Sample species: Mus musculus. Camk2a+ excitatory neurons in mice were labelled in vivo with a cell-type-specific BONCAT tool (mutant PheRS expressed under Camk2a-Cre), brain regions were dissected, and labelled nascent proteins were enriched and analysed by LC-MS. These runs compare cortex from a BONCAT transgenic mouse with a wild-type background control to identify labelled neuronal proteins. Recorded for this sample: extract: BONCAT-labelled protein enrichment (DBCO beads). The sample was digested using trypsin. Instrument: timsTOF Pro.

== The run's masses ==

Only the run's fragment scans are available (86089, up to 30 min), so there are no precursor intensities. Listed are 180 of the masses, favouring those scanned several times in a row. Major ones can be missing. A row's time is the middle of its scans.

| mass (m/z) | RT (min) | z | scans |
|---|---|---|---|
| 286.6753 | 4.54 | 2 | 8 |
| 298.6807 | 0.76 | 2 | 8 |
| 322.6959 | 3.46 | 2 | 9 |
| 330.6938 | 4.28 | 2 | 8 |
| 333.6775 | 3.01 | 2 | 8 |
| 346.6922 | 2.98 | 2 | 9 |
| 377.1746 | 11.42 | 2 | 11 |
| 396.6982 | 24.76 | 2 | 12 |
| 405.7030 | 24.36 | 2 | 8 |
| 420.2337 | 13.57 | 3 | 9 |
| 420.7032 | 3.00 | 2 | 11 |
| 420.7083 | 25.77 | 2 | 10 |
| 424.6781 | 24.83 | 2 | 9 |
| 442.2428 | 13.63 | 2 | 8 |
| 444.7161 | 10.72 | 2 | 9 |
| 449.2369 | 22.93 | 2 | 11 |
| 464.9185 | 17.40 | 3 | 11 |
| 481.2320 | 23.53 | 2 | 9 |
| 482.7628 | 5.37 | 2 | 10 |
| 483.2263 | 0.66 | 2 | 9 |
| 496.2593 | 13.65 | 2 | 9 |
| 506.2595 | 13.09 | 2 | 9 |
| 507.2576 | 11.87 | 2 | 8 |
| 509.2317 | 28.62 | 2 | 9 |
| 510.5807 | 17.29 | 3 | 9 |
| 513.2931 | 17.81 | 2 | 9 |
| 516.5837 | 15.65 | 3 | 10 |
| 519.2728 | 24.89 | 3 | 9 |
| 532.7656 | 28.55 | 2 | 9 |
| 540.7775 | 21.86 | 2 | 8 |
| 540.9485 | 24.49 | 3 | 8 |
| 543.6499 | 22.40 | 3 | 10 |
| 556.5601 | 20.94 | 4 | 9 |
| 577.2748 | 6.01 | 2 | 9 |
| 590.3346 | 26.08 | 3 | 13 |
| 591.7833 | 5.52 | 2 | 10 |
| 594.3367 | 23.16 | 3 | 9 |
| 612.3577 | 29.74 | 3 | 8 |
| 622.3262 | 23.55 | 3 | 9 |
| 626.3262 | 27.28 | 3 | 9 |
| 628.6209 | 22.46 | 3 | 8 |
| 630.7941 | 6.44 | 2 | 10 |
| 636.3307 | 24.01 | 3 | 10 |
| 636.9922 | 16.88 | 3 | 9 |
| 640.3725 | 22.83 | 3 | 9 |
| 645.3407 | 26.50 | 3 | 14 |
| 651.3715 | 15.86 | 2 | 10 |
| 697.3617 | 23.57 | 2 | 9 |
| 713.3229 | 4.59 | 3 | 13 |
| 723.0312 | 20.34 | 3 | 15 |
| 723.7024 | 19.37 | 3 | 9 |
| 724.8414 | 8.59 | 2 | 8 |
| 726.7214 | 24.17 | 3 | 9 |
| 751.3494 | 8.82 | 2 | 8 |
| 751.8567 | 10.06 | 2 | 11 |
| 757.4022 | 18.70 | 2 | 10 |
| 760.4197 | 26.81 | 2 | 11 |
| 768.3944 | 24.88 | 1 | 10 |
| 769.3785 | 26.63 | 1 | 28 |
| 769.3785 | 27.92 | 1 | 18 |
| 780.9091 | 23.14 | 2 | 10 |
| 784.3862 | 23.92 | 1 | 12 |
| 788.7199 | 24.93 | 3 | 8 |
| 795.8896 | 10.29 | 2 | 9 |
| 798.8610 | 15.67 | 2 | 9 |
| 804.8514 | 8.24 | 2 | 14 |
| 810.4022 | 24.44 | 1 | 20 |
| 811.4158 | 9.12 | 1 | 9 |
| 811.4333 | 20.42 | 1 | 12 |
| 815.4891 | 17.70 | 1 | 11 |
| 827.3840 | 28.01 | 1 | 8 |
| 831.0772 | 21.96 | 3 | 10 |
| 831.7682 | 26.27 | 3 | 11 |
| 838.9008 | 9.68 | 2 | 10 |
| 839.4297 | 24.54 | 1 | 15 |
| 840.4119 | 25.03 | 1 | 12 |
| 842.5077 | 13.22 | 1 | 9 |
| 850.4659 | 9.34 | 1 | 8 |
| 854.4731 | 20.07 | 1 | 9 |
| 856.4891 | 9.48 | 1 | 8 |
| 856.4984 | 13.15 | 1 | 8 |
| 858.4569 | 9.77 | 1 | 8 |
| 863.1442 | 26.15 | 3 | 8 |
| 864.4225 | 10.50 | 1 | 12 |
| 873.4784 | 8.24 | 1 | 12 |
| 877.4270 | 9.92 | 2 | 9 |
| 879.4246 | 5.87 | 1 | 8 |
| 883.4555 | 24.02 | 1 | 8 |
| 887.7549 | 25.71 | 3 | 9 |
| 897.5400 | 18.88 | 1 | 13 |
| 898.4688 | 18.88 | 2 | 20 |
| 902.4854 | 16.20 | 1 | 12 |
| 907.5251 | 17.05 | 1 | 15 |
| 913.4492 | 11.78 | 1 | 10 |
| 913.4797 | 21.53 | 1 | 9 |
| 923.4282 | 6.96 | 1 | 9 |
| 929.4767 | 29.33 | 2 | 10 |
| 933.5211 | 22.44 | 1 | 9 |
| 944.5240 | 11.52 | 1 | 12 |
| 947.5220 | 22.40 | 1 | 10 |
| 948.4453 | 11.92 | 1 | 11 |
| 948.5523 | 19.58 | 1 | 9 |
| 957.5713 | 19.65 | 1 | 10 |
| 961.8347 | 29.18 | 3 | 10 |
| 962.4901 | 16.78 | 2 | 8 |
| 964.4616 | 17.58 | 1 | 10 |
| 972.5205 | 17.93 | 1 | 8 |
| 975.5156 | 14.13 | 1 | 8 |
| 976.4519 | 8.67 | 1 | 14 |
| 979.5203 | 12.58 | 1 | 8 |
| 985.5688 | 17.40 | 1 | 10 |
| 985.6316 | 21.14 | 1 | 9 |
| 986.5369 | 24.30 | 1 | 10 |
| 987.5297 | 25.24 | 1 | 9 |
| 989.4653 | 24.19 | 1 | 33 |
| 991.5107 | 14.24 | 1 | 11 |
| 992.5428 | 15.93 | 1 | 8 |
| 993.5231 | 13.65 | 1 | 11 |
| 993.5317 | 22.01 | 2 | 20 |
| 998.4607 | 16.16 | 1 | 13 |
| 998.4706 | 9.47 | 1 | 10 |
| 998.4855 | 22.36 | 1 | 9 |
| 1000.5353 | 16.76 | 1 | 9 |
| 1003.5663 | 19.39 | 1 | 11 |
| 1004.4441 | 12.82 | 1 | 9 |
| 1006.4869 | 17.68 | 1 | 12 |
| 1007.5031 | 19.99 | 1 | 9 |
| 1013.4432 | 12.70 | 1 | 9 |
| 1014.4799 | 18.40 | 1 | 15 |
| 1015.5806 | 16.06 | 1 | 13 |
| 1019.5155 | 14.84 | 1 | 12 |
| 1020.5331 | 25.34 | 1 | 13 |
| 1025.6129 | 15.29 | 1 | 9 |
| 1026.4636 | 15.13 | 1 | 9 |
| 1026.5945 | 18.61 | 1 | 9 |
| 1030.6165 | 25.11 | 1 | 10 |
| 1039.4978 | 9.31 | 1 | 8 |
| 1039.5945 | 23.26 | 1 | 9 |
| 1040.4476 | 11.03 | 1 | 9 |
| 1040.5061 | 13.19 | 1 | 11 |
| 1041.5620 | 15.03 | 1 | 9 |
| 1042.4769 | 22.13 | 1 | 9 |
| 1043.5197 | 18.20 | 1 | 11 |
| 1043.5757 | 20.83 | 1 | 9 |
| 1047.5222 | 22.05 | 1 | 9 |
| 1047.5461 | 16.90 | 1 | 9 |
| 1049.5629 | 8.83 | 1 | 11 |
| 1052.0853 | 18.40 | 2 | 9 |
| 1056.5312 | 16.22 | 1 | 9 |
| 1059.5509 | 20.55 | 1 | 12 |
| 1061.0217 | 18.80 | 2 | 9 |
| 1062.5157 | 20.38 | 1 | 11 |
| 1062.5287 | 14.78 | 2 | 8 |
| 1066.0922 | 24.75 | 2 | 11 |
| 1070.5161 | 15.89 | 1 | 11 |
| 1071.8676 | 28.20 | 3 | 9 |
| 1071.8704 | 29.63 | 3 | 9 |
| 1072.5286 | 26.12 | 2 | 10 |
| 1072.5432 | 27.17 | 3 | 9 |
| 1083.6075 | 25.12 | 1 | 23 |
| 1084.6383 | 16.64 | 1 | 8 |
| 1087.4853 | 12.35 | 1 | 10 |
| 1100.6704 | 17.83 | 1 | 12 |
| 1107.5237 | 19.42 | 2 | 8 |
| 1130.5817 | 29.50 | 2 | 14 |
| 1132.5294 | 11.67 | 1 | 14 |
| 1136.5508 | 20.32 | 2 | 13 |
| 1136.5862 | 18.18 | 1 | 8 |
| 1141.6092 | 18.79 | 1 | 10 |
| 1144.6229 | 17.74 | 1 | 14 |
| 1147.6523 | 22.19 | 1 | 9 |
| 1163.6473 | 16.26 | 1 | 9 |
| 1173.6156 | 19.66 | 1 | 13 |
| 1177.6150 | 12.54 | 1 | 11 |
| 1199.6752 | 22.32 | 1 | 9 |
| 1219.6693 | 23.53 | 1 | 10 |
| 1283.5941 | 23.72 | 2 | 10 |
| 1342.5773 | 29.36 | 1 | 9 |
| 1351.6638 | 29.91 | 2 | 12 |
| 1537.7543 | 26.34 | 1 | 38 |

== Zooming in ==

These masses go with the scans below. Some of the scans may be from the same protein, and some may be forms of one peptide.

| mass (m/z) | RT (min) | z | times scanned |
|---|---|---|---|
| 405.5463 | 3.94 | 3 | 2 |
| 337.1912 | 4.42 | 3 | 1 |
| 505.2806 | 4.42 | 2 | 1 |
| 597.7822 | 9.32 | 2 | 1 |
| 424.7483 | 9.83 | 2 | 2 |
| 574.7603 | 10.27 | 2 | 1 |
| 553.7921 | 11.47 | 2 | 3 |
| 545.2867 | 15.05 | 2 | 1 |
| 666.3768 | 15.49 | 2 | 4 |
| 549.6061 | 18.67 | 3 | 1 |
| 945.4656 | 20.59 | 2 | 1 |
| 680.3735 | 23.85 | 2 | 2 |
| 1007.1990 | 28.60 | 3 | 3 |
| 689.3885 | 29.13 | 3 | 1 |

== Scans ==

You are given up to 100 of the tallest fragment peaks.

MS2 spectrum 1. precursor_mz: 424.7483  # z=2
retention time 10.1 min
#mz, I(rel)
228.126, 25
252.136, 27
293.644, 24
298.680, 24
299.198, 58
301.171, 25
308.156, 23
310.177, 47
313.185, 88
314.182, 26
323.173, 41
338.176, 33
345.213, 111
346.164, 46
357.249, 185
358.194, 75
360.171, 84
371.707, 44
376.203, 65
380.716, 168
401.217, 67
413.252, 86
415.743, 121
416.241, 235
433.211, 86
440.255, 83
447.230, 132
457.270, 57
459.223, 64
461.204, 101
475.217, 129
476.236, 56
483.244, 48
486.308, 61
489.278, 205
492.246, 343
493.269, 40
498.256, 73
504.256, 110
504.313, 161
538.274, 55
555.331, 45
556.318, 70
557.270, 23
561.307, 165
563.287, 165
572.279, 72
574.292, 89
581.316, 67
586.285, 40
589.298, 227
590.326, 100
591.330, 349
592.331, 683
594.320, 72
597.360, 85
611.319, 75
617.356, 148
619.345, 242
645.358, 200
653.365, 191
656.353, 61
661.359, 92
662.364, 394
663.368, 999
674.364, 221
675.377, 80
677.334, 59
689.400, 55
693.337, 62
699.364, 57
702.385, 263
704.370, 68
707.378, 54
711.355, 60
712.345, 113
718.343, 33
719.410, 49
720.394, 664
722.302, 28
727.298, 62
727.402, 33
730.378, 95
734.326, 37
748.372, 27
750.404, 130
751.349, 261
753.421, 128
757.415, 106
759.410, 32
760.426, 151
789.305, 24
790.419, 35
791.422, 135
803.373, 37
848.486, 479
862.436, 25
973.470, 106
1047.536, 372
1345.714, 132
Fragment matches: y3 +PIK (357.249), y4 +F (504.313), y5 +D (619.345), y5²⁺ (310.177), y6 +T (720.394), b4 (492.246), b5 +P (589.298), b6 +I (702.385), y4-H2O (486.308), y5-H2O²⁺ (301.171), b4-NH3 (475.217), a5 (561.307), parent-H2O²⁺ (415.743), parent (848.486), internal TDFP (461.204)
Call: KTDFPIK
Assignment confidence: 85%
Alternative assignments: another sequence or form, 15%
Protein: Protein numb homolog (Numb, Q9QZS3)

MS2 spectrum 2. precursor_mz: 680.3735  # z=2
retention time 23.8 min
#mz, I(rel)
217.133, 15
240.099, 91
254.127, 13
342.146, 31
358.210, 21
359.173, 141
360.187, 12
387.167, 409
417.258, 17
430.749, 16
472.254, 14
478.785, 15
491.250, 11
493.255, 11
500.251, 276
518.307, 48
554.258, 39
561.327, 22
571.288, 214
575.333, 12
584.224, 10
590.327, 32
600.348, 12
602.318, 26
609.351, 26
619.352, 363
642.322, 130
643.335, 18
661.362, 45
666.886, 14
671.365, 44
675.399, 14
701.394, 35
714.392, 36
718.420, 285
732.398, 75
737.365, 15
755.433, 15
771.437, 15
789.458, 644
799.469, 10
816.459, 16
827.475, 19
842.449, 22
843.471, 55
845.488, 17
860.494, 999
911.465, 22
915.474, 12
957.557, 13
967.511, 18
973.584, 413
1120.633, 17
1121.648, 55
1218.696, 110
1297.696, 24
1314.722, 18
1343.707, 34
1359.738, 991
Fragment matches: y3 +NRK (417.258), y4 +T (518.307), y5 +T (619.352), y6 +V (718.420), y7 +A (789.458), y8 +A (860.494), y8²⁺ (430.749), y9 +L (973.584), y10 +F (1120.633), y11²⁺ +P (609.351), b2 +[Formyl]-NP (240.099), b3 +F (387.167), b4 +L (500.251), b5 +A (571.288), b6 +A (642.322), b8 +VT (842.449), y5-NH3 (602.318), y6-NH3 (701.394), y7-H2O (771.437), y8-NH3 (843.471), y9-NH3²⁺ (478.785), y11-H2O²⁺ (600.348), b5-NH3 (554.258), a3 (359.173), a4 (472.254), parent-H2O²⁺ (671.365), parent (1359.738), internal PFL (358.210)
Call: [Formyl]-NPFLAAVTTNRK
Assignment confidence: 90%
Alternative assignments: n/a
Protein: NADPH--cytochrome P450 reductase (Por, P37040)

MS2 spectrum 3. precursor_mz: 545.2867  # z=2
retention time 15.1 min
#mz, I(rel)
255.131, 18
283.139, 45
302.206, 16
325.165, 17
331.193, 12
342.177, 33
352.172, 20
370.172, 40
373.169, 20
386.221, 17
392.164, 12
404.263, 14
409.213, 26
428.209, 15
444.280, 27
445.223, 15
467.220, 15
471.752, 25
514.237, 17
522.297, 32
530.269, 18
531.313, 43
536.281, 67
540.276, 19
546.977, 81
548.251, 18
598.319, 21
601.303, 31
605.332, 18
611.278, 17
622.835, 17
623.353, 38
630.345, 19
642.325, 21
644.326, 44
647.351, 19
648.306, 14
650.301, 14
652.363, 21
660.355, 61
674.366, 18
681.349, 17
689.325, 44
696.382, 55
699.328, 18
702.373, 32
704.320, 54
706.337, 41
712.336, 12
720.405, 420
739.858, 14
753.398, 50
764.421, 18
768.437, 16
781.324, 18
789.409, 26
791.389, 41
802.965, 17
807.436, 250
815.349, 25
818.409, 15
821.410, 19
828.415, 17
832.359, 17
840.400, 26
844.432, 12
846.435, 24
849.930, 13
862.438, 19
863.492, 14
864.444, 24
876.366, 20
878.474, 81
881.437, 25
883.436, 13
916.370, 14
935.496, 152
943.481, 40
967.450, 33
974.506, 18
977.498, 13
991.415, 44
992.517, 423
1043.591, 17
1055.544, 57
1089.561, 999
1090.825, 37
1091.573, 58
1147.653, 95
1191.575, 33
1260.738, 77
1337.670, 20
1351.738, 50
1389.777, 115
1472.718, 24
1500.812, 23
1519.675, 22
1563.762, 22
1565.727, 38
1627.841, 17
Fragment matches: y3 +FSR (409.213), y4 +I (522.297), y5 +T (623.353), y6 +P (720.405), y7 +S (807.436), y8 +A (878.474), y9 +G (935.496), y10 +G (992.517), b4 (283.139), b5 +S (370.172), b6 +P (467.220), b8 +TI (681.349), b9 +F (828.415), y5-H2O (605.332), y10-H2O (974.506), a5 (342.177), parent-H2O²⁺ (536.281), parent (1089.561)
Call: PGGASPTIFSR
Assignment confidence: 99%
Alternative assignments: n/a
Protein: Adenosine 5'-monophosphoramidase HINT2 (Hint2, Q9D0S9)

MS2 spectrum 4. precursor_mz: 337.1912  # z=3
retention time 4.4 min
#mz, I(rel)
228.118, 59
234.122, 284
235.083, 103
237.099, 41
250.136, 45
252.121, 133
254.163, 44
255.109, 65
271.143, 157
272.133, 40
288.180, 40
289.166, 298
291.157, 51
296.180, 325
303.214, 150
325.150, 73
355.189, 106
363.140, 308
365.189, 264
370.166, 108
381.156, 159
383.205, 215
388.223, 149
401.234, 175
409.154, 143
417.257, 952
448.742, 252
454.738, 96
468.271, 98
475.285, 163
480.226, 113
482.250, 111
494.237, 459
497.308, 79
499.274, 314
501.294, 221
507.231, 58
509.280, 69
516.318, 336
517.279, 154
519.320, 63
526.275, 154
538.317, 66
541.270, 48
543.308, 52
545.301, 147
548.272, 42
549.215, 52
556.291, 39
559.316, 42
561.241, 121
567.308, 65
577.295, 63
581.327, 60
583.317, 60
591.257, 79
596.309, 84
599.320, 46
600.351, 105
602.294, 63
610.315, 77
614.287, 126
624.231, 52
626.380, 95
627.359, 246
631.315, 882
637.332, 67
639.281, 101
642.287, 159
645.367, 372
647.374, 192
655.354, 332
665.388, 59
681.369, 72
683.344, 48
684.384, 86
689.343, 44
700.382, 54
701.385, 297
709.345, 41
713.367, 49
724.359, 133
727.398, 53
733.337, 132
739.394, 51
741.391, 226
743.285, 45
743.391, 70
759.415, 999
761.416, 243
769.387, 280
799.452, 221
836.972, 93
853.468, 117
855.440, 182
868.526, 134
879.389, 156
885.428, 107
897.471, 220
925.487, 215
Fragment matches: y2 +RK (303.214), y3 +N (417.257), y4 +V (516.318), y5 +E (645.367), y6 +N (759.415), y7²⁺ +H (448.742), b3 +LHN (365.189), b4 +E (494.237), y5-H2O (627.359), y6-H2O (741.391), b6-H2O (689.343)
Call: LHNEVNRK
Assignment confidence: 99%
Alternative assignments: n/a
Protein: FAD-linked sulfhydryl oxidase ALR (Gfer, P56213)

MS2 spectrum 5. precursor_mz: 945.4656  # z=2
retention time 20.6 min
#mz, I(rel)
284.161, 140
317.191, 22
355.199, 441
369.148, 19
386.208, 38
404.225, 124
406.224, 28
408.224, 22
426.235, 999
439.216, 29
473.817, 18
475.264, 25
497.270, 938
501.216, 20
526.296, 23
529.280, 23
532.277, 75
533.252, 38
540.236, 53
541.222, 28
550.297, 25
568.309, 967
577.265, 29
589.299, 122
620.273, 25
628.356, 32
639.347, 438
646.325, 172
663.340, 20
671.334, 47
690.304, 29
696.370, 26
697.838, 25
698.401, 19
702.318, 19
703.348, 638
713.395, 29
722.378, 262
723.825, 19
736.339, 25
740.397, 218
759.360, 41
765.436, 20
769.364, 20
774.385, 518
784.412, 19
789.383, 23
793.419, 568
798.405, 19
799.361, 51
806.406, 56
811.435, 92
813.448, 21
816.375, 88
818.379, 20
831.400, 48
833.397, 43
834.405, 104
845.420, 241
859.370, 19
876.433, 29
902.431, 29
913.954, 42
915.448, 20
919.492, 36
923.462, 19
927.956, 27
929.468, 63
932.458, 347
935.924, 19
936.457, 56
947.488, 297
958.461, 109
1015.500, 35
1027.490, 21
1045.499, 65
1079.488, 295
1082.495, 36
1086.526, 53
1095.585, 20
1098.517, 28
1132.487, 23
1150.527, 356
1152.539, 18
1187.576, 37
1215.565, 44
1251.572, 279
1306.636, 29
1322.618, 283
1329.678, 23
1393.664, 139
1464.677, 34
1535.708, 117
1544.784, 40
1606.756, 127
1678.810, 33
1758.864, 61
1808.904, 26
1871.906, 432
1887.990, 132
Fragment matches: y3 +AAR (317.191), y4 +S (404.225), y5 +A (475.264), y6 +G (532.277), y7 +G (589.299), y8 +G (646.325), y9 +G (703.348), y10 +A (774.385), y11 +A (845.420), y12 +S (932.458), y13 +M[Oxidation] (1079.488), y14 +A (1150.527), y15 +T (1251.572), y16 +A (1322.618), y17 +A (1393.664), y18 +A (1464.677), y19 +A (1535.708), y20 +A (1606.756), b3 +[Acetyl]-AVA (284.161), b4 +A (355.199), b5 +A (426.235), b6 +A (497.270), b7 +A (568.309), b8 +A (639.347), b9 +T (740.397), b10 +A (811.435), b11 +M[Oxidation] (958.461), b12 +S (1045.499), b14 +AA (1187.576), y4-H2O (386.208), y14-CH4SO (1086.526), y19-H2O²⁺ (759.360), y22-H2O (1758.864), b5-H2O (408.224), b7-H2O (550.297), b9-H2O (722.378), b10-H2O (793.419), b12-H2O (1027.490), b13-H2O (1098.517), parent-H2O²⁺ (936.457)
Call: [Acetyl]-AVAAAAAATAM[Oxidation]SAAGGGGASAAR
Assignment confidence: 99%
Alternative assignments: n/a
Protein: ADP-ribosylhydrolase ARH3 (Adprs, Q8CG72)

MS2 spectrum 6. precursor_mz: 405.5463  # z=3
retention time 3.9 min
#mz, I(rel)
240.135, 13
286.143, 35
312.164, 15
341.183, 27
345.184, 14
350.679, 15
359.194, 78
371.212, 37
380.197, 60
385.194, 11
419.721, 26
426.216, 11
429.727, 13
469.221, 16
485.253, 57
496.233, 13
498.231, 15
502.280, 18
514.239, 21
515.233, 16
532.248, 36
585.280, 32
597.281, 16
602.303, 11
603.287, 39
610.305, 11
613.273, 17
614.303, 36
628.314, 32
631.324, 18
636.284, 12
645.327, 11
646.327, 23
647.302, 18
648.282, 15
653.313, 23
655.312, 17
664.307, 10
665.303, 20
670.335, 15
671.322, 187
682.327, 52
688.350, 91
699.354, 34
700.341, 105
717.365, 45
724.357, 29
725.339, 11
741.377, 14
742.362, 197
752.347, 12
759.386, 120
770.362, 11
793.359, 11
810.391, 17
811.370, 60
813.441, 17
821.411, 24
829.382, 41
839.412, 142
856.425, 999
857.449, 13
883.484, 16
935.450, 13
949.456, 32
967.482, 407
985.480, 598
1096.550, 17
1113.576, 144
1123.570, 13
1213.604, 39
Fragment matches: y4 (502.280), y5 +E (631.324), y6 +G (688.350), y7 +A (759.386), y7²⁺ (380.197), y9 +EP (985.480), y10 +K (1113.576), b3 +TKE (359.194), y3-NH3 (371.212), y4-NH3 (485.253), y5-NH3 (614.303), y6-H2O (670.335), y6-NH3 (671.322), y7-H2O (741.377), y7-NH3 (742.362), y8-NH3 (839.412), y8-H2O²⁺ (419.721), y9-H2O (967.482), y10-NH3 (1096.550), b3-H2O (341.183)
Call: TKEPAGENGRR
Assignment confidence: 99%
Alternative assignments: n/a
Protein: NADPH--cytochrome P450 reductase (Por, P37040)

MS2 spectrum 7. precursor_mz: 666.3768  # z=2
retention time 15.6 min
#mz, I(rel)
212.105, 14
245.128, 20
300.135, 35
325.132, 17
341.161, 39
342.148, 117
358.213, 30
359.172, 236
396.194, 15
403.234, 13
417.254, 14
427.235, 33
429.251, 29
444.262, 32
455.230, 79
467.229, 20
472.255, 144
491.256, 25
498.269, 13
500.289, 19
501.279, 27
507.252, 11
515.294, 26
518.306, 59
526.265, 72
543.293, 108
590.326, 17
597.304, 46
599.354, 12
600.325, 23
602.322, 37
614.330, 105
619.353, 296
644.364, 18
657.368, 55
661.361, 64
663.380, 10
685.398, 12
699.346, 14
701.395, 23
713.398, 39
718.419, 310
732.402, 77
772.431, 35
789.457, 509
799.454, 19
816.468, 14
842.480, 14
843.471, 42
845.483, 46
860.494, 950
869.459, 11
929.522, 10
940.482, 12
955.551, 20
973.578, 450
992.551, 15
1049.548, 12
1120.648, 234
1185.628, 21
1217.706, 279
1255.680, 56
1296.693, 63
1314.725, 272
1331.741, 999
Against scan 2, the neutral mass is about 27.99 Da lighter. The peaks in common include that scan's y3, y4, y5, y6, y7, y8, y9 and y10. Moved by the same mass: scan 2's b2 to 212.105, b3 to 359.172, b4 to 472.255, b5 to 543.293, b6 to 614.330.
Fragment matches: y3 +NRK (417.254), y4 +T (518.306), y5 +T (619.353), y6 +V (718.419), y7 +A (789.457), y8 +A (860.494), y9 +L (973.578), y10 +F (1120.648), y11 +P (1217.706), b2 +NP (212.105), b3 +F (359.172), b4 +L (472.255), b5 +A (543.293), b6 +A (614.330), b7 +V (713.398), b11 (1185.628), y4-H2O (500.289), y4-NH3 (501.279), y5-NH3 (602.322), y6-NH3 (701.395), y7-NH3 (772.431), y8-H2O (842.480), y8-NH3 (843.471), b3-H2O (341.161), b3-NH3 (342.148), b4-NH3 (455.230), b5-NH3 (526.265), b6-NH3 (597.304), a4 (444.262), a5 (515.294), parent-H2O²⁺ (657.368), parent (1331.741), internal PF (245.128), internal PFL (358.213), internal FLAA (403.234), internal PFLA (429.251), internal PFLAAV (599.354)
Call: NPFLAAVTTNRK
Assignment confidence: 99%
Alternative assignments: n/a
Protein: NADPH--cytochrome P450 reductase (Por, P37040)

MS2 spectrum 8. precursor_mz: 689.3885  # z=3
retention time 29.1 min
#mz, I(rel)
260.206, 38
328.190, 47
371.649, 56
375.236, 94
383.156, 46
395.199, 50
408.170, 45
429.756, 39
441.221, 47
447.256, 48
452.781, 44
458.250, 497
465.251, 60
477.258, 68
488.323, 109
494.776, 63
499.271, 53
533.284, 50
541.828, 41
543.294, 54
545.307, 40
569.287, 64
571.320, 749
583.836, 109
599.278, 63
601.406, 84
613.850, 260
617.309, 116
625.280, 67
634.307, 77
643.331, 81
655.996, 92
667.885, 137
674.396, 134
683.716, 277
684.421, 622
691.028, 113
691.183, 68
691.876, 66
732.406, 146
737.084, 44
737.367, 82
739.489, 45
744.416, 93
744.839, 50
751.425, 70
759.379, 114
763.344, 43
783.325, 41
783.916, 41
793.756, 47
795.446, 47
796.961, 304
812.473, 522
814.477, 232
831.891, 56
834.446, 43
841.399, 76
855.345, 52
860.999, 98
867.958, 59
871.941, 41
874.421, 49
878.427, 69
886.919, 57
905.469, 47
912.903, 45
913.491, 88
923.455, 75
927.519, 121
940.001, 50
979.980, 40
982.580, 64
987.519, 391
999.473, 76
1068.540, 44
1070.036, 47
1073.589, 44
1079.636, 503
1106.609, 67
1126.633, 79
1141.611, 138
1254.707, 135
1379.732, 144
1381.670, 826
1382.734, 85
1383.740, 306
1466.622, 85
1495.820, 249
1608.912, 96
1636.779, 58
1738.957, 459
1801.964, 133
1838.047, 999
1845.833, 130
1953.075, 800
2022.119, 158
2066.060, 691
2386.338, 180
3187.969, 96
Fragment matches: y3 +PWR (458.250), y5 +LL (684.421), y6 +Q (812.473), y8 +GL (982.580), y9 +P (1079.636), y10²⁺ +S (583.836), y12²⁺ +PA (667.885), y15 +FTR (1738.957), y16 +V (1838.047), y17 +D (1953.075), b3 +LDV (328.190), b6 +FTR (732.406), b9 +PAS (987.519), b11 +PG (1141.611), b12 +L (1254.707), b13 +Q (1382.734), b13²⁺ (691.876), b14 +L (1495.820), b15 +L (1608.912), y3-NH3 (441.221), y6-NH3 (795.446), y15-H2O²⁺ (860.999), parent-NH3³⁺ (683.716)
Call: LDVFTRPASPGLQLLPWR
Assignment confidence: 99%
Alternative assignments: n/a
Protein: RelA-associated inhibitor (Ppp1r13l, Q5I1X5)

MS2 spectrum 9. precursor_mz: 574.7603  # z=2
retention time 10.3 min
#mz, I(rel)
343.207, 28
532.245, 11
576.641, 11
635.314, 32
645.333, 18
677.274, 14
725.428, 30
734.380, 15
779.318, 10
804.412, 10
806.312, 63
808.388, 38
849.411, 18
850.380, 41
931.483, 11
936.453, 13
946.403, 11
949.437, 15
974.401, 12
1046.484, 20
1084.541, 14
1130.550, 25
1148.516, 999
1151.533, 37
Fragment matches: y3 +PAR (343.207), y5 +YE (635.314), y6 +V (734.380), y7 +D (849.411), b5 (677.274), b6 +E (806.312), b8 +PA (974.401), a8 (946.403), parent (1148.516)
Call: C[Pyro-carbamidomethyl]RDVYEPAR
Assignment confidence: 40%
Alternative assignments: another sequence or form, 60%
Protein: ADP-ribosylhydrolase ARH3 (Adprs, Q8CG72), if the peptide is right

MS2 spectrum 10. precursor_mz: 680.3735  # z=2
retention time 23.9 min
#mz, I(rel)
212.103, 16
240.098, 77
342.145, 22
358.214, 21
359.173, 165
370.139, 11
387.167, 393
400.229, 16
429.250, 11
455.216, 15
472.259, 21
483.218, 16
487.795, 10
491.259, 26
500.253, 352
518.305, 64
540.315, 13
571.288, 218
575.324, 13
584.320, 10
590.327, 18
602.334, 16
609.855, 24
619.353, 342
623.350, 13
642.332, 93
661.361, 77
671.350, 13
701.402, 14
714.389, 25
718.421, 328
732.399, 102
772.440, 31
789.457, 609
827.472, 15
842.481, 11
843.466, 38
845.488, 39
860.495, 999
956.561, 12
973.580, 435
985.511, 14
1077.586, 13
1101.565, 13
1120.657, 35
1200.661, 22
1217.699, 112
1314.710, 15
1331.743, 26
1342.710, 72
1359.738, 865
The same precursor as scan 2 and at about the same time. The peaks in common include scan 2's b5, y4, y5, y6, y7, y8, y9 and y10.
Fragment matches: y4 (518.305), y5 +T (619.353), y6 +V (718.421), y7 +A (789.457), y8 +A (860.495), y9 +L (973.580), y10 +F (1120.657), y11 +P (1217.699), b2 +[Formyl]-NP (240.098), b3 +F (387.167), b4 +L (500.253), b5 +A (571.288), y3-NH3 (400.229), y8-H2O (842.481), y8-NH3 (843.466), y9-NH3 (956.561), b3-NH3 (370.139), a2 (212.103), a3 (359.173), a4 (472.259), parent (1359.738), internal PFL (358.214), internal PFLA (429.250)
Call: [Formyl]-NPFLAAVTTNRK
Assignment confidence: 90%
Alternative assignments: n/a
Protein: NADPH--cytochrome P450 reductase (Por, P37040)

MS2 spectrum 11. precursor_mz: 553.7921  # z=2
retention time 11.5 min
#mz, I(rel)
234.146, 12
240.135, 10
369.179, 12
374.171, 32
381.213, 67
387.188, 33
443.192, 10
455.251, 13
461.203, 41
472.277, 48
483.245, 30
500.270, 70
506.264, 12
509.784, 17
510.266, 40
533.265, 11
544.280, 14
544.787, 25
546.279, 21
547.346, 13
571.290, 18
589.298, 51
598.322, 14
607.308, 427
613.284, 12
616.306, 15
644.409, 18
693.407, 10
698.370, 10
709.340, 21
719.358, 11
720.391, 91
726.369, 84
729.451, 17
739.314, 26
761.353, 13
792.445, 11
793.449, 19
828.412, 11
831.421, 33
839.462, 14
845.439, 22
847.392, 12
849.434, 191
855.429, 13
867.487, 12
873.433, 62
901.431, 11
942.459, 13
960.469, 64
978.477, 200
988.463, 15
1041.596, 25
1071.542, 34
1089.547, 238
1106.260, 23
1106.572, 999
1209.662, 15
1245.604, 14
Fragment matches: y2 +SK (234.146), y3 +F (381.213), y5 +PE (607.308), y6 +I (720.391), y7 +E (849.434), y8 +E (978.477), b3 +KEE (387.188), b4 +I (500.270), b6 +PE (726.369), b7 +F (873.433), b8 +S (960.469), y5-H2O (589.298), y7-H2O (831.421), b2-H2O (240.135), b3-H2O (369.179), b4-NH3 (483.245), b6-NH3 (709.340), b7-H2O (855.429), b8-H2O (942.459), a4 (472.277), a6 (698.370), a7 (845.439), parent-H2O²⁺ (544.787), parent (1106.572), internal PEF (374.171), internal PEFS (461.203)
Call: KEEIPEFSK
Assignment confidence: 99%
Alternative assignments: n/a
Protein: NADPH--cytochrome P450 reductase (Por, P37040)

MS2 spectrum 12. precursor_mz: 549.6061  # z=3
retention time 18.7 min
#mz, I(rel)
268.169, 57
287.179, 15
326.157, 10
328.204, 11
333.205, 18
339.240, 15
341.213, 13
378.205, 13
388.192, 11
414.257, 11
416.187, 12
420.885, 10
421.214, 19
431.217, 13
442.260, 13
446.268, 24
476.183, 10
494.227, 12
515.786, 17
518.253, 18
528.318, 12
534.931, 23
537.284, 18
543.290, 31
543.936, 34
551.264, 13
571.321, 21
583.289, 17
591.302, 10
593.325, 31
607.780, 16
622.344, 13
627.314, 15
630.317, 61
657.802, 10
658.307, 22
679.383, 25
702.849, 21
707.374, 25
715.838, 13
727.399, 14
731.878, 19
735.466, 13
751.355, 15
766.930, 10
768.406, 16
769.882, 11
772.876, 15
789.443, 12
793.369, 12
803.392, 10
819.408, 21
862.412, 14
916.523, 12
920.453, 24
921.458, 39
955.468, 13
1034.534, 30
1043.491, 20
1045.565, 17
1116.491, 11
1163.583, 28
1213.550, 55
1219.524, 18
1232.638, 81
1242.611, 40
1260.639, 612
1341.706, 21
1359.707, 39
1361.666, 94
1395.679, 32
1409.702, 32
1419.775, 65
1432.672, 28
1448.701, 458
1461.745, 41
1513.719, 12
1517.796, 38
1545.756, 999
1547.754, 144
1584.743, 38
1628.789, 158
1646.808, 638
Fragment matches: y5 (591.302), y10 (1232.638), y11 +E (1361.666), y12 +S (1448.701), y13 +P (1545.756), b11²⁺ (657.802), parent-NH3³⁺ (543.936), parent (1646.808)
Call: TPSEADRWLEEVSK
Assignment confidence: 25%
Alternative assignments: another sequence or form, 75%
Protein: Protein numb homolog (Numb, Q9QZS3), if the peptide is right

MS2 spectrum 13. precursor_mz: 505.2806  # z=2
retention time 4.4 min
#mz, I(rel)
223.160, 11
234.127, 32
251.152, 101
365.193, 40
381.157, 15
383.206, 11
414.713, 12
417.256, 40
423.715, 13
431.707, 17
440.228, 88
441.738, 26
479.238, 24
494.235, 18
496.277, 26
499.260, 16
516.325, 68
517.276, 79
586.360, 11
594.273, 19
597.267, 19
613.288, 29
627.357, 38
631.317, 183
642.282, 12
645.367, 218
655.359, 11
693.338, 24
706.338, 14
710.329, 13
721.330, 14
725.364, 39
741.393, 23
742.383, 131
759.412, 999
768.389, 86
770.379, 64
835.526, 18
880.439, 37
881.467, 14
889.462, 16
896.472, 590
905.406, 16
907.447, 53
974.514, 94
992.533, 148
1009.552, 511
The same neutral mass as scan 4, at another charge and at about the same time. Shared peaks include that scan's b3, b4, y3, y4, y5 and y6.
Fragment matches: y3 +NRK (417.256), y4 +V (516.325), y5 +E (645.367), y6 +N (759.412), y7 +H (896.472), b2 +LH (251.152), b3 +N (365.193), b4 +E (494.235), y5-H2O (627.357), y6-H2O (741.393), y6-NH3 (742.383), y7-NH3²⁺ (440.228), b7-NH3²⁺ (423.715), parent-H2O²⁺ (496.277), parent (1009.552), internal EVNR (499.260)
Call: LHNEVNRK
Assignment confidence: 99%
Alternative assignments: n/a
Protein: FAD-linked sulfhydryl oxidase ALR (Gfer, P56213)

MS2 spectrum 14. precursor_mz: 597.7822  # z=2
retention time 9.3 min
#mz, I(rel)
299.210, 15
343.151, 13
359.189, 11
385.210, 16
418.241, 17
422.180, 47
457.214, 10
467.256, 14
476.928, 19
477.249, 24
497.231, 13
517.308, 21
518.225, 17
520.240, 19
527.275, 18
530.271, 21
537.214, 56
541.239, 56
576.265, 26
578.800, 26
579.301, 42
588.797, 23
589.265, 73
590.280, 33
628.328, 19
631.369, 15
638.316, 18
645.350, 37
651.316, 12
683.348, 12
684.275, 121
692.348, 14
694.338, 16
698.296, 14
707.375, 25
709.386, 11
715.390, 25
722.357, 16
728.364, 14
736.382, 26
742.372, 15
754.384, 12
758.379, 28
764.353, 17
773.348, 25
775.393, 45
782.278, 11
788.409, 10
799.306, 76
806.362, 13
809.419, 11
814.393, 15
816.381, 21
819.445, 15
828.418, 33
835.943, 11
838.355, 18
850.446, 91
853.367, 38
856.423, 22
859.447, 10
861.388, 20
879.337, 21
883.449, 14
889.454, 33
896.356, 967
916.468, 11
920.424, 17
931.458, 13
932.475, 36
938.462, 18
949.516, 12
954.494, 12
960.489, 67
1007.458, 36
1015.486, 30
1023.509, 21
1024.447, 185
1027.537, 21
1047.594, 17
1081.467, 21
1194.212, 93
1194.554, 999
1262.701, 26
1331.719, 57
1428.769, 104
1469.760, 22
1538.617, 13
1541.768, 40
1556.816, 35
Fragment matches: y3 +C[Carbamidomethyl]SR (422.180), y4 +D (537.214), y5 +F (684.275), y6 +D (799.306), y7 +P (896.356), y8 +K (1024.447), y9 +G (1081.467), y9²⁺ (541.239), b3 +LGK (299.210), y6-NH3 (782.278), y7-NH3 (879.337), parent-NH3²⁺ (589.265), parent (1194.554)
Call: LGKPDFDC[Carbamidomethyl]SR
Assignment confidence: 99%
Alternative assignments: n/a
Protein: FAD-linked sulfhydryl oxidase ALR (Gfer, P56213)

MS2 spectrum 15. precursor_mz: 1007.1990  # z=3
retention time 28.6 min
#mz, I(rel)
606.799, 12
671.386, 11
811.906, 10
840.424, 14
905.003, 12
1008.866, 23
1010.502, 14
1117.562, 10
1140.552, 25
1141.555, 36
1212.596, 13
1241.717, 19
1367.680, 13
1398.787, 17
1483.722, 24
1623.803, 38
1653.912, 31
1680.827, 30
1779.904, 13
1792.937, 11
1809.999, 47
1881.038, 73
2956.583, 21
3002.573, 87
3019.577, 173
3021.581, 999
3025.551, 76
Fragment matches: y9 (1140.552), y12 +GVA (1367.680), y15²⁺ +PGT (811.906), y16²⁺ +G (840.424), b18²⁺ (905.003), parent (3019.577)
Call: LPFKPTTPVIM[Oxidation]VGPGTGVAPFM[Oxidation]GFIQER
Assignment confidence: 60%
Alternative assignments: another sequence or form, 40%
Protein: NADPH--cytochrome P450 reductase (Por, P37040), if the peptide is right

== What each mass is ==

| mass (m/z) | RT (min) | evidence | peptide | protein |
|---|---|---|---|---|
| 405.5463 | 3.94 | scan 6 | TKEPAGENGRR | Por |
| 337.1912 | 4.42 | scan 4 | LHNEVNRK | Gfer |
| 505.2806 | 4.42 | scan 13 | LHNEVNRK | Gfer |
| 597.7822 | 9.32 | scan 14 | LGKPDFDC[Carbamidomethyl]SR | Gfer |
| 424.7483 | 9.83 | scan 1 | KTDFPIK | Numb |
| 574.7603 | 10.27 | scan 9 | C[Pyro-carbamidomethyl]RDVYEPAR (only a guess) | Adprs, if the peptide is right |
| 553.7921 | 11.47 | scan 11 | KEEIPEFSK | Por |
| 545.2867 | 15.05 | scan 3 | PGGASPTIFSR | Hint2 |
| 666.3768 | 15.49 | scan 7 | NPFLAAVTTNRK | Por |
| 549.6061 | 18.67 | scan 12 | TPSEADRWLEEVSK (only a guess) | Numb, if the peptide is right |
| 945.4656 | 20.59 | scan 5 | [Acetyl]-AVAAAAAATAM[Oxidation]SAAGGGGASAAR | Adprs |
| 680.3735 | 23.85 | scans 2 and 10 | [Formyl]-NPFLAAVTTNRK | Por |
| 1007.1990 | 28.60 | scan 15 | LPFKPTTPVIM[Oxidation]VGPGTGVAPFM[Oxidation]GFIQER (uncertain) | Por, if the peptide is right |
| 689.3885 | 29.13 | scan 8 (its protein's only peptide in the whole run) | LDVFTRPASPGLQLLPWR | Ppp1r13l (rests on one peptide) |

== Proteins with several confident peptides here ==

- Scans 2, 6, 7, 10 and 11: 3 peptides of NADPH--cytochrome P450 reductase (Por, P37040). These scans cover residues 48-56, 280-291 and 496-506 of its 678 residues. Scan 15 may belong here too.
- Scans 4, 13 and 14: 2 peptides of FAD-linked sulfhydryl oxidase ALR (Gfer, P56213). These scans cover residues 166-183 of its 198 residues.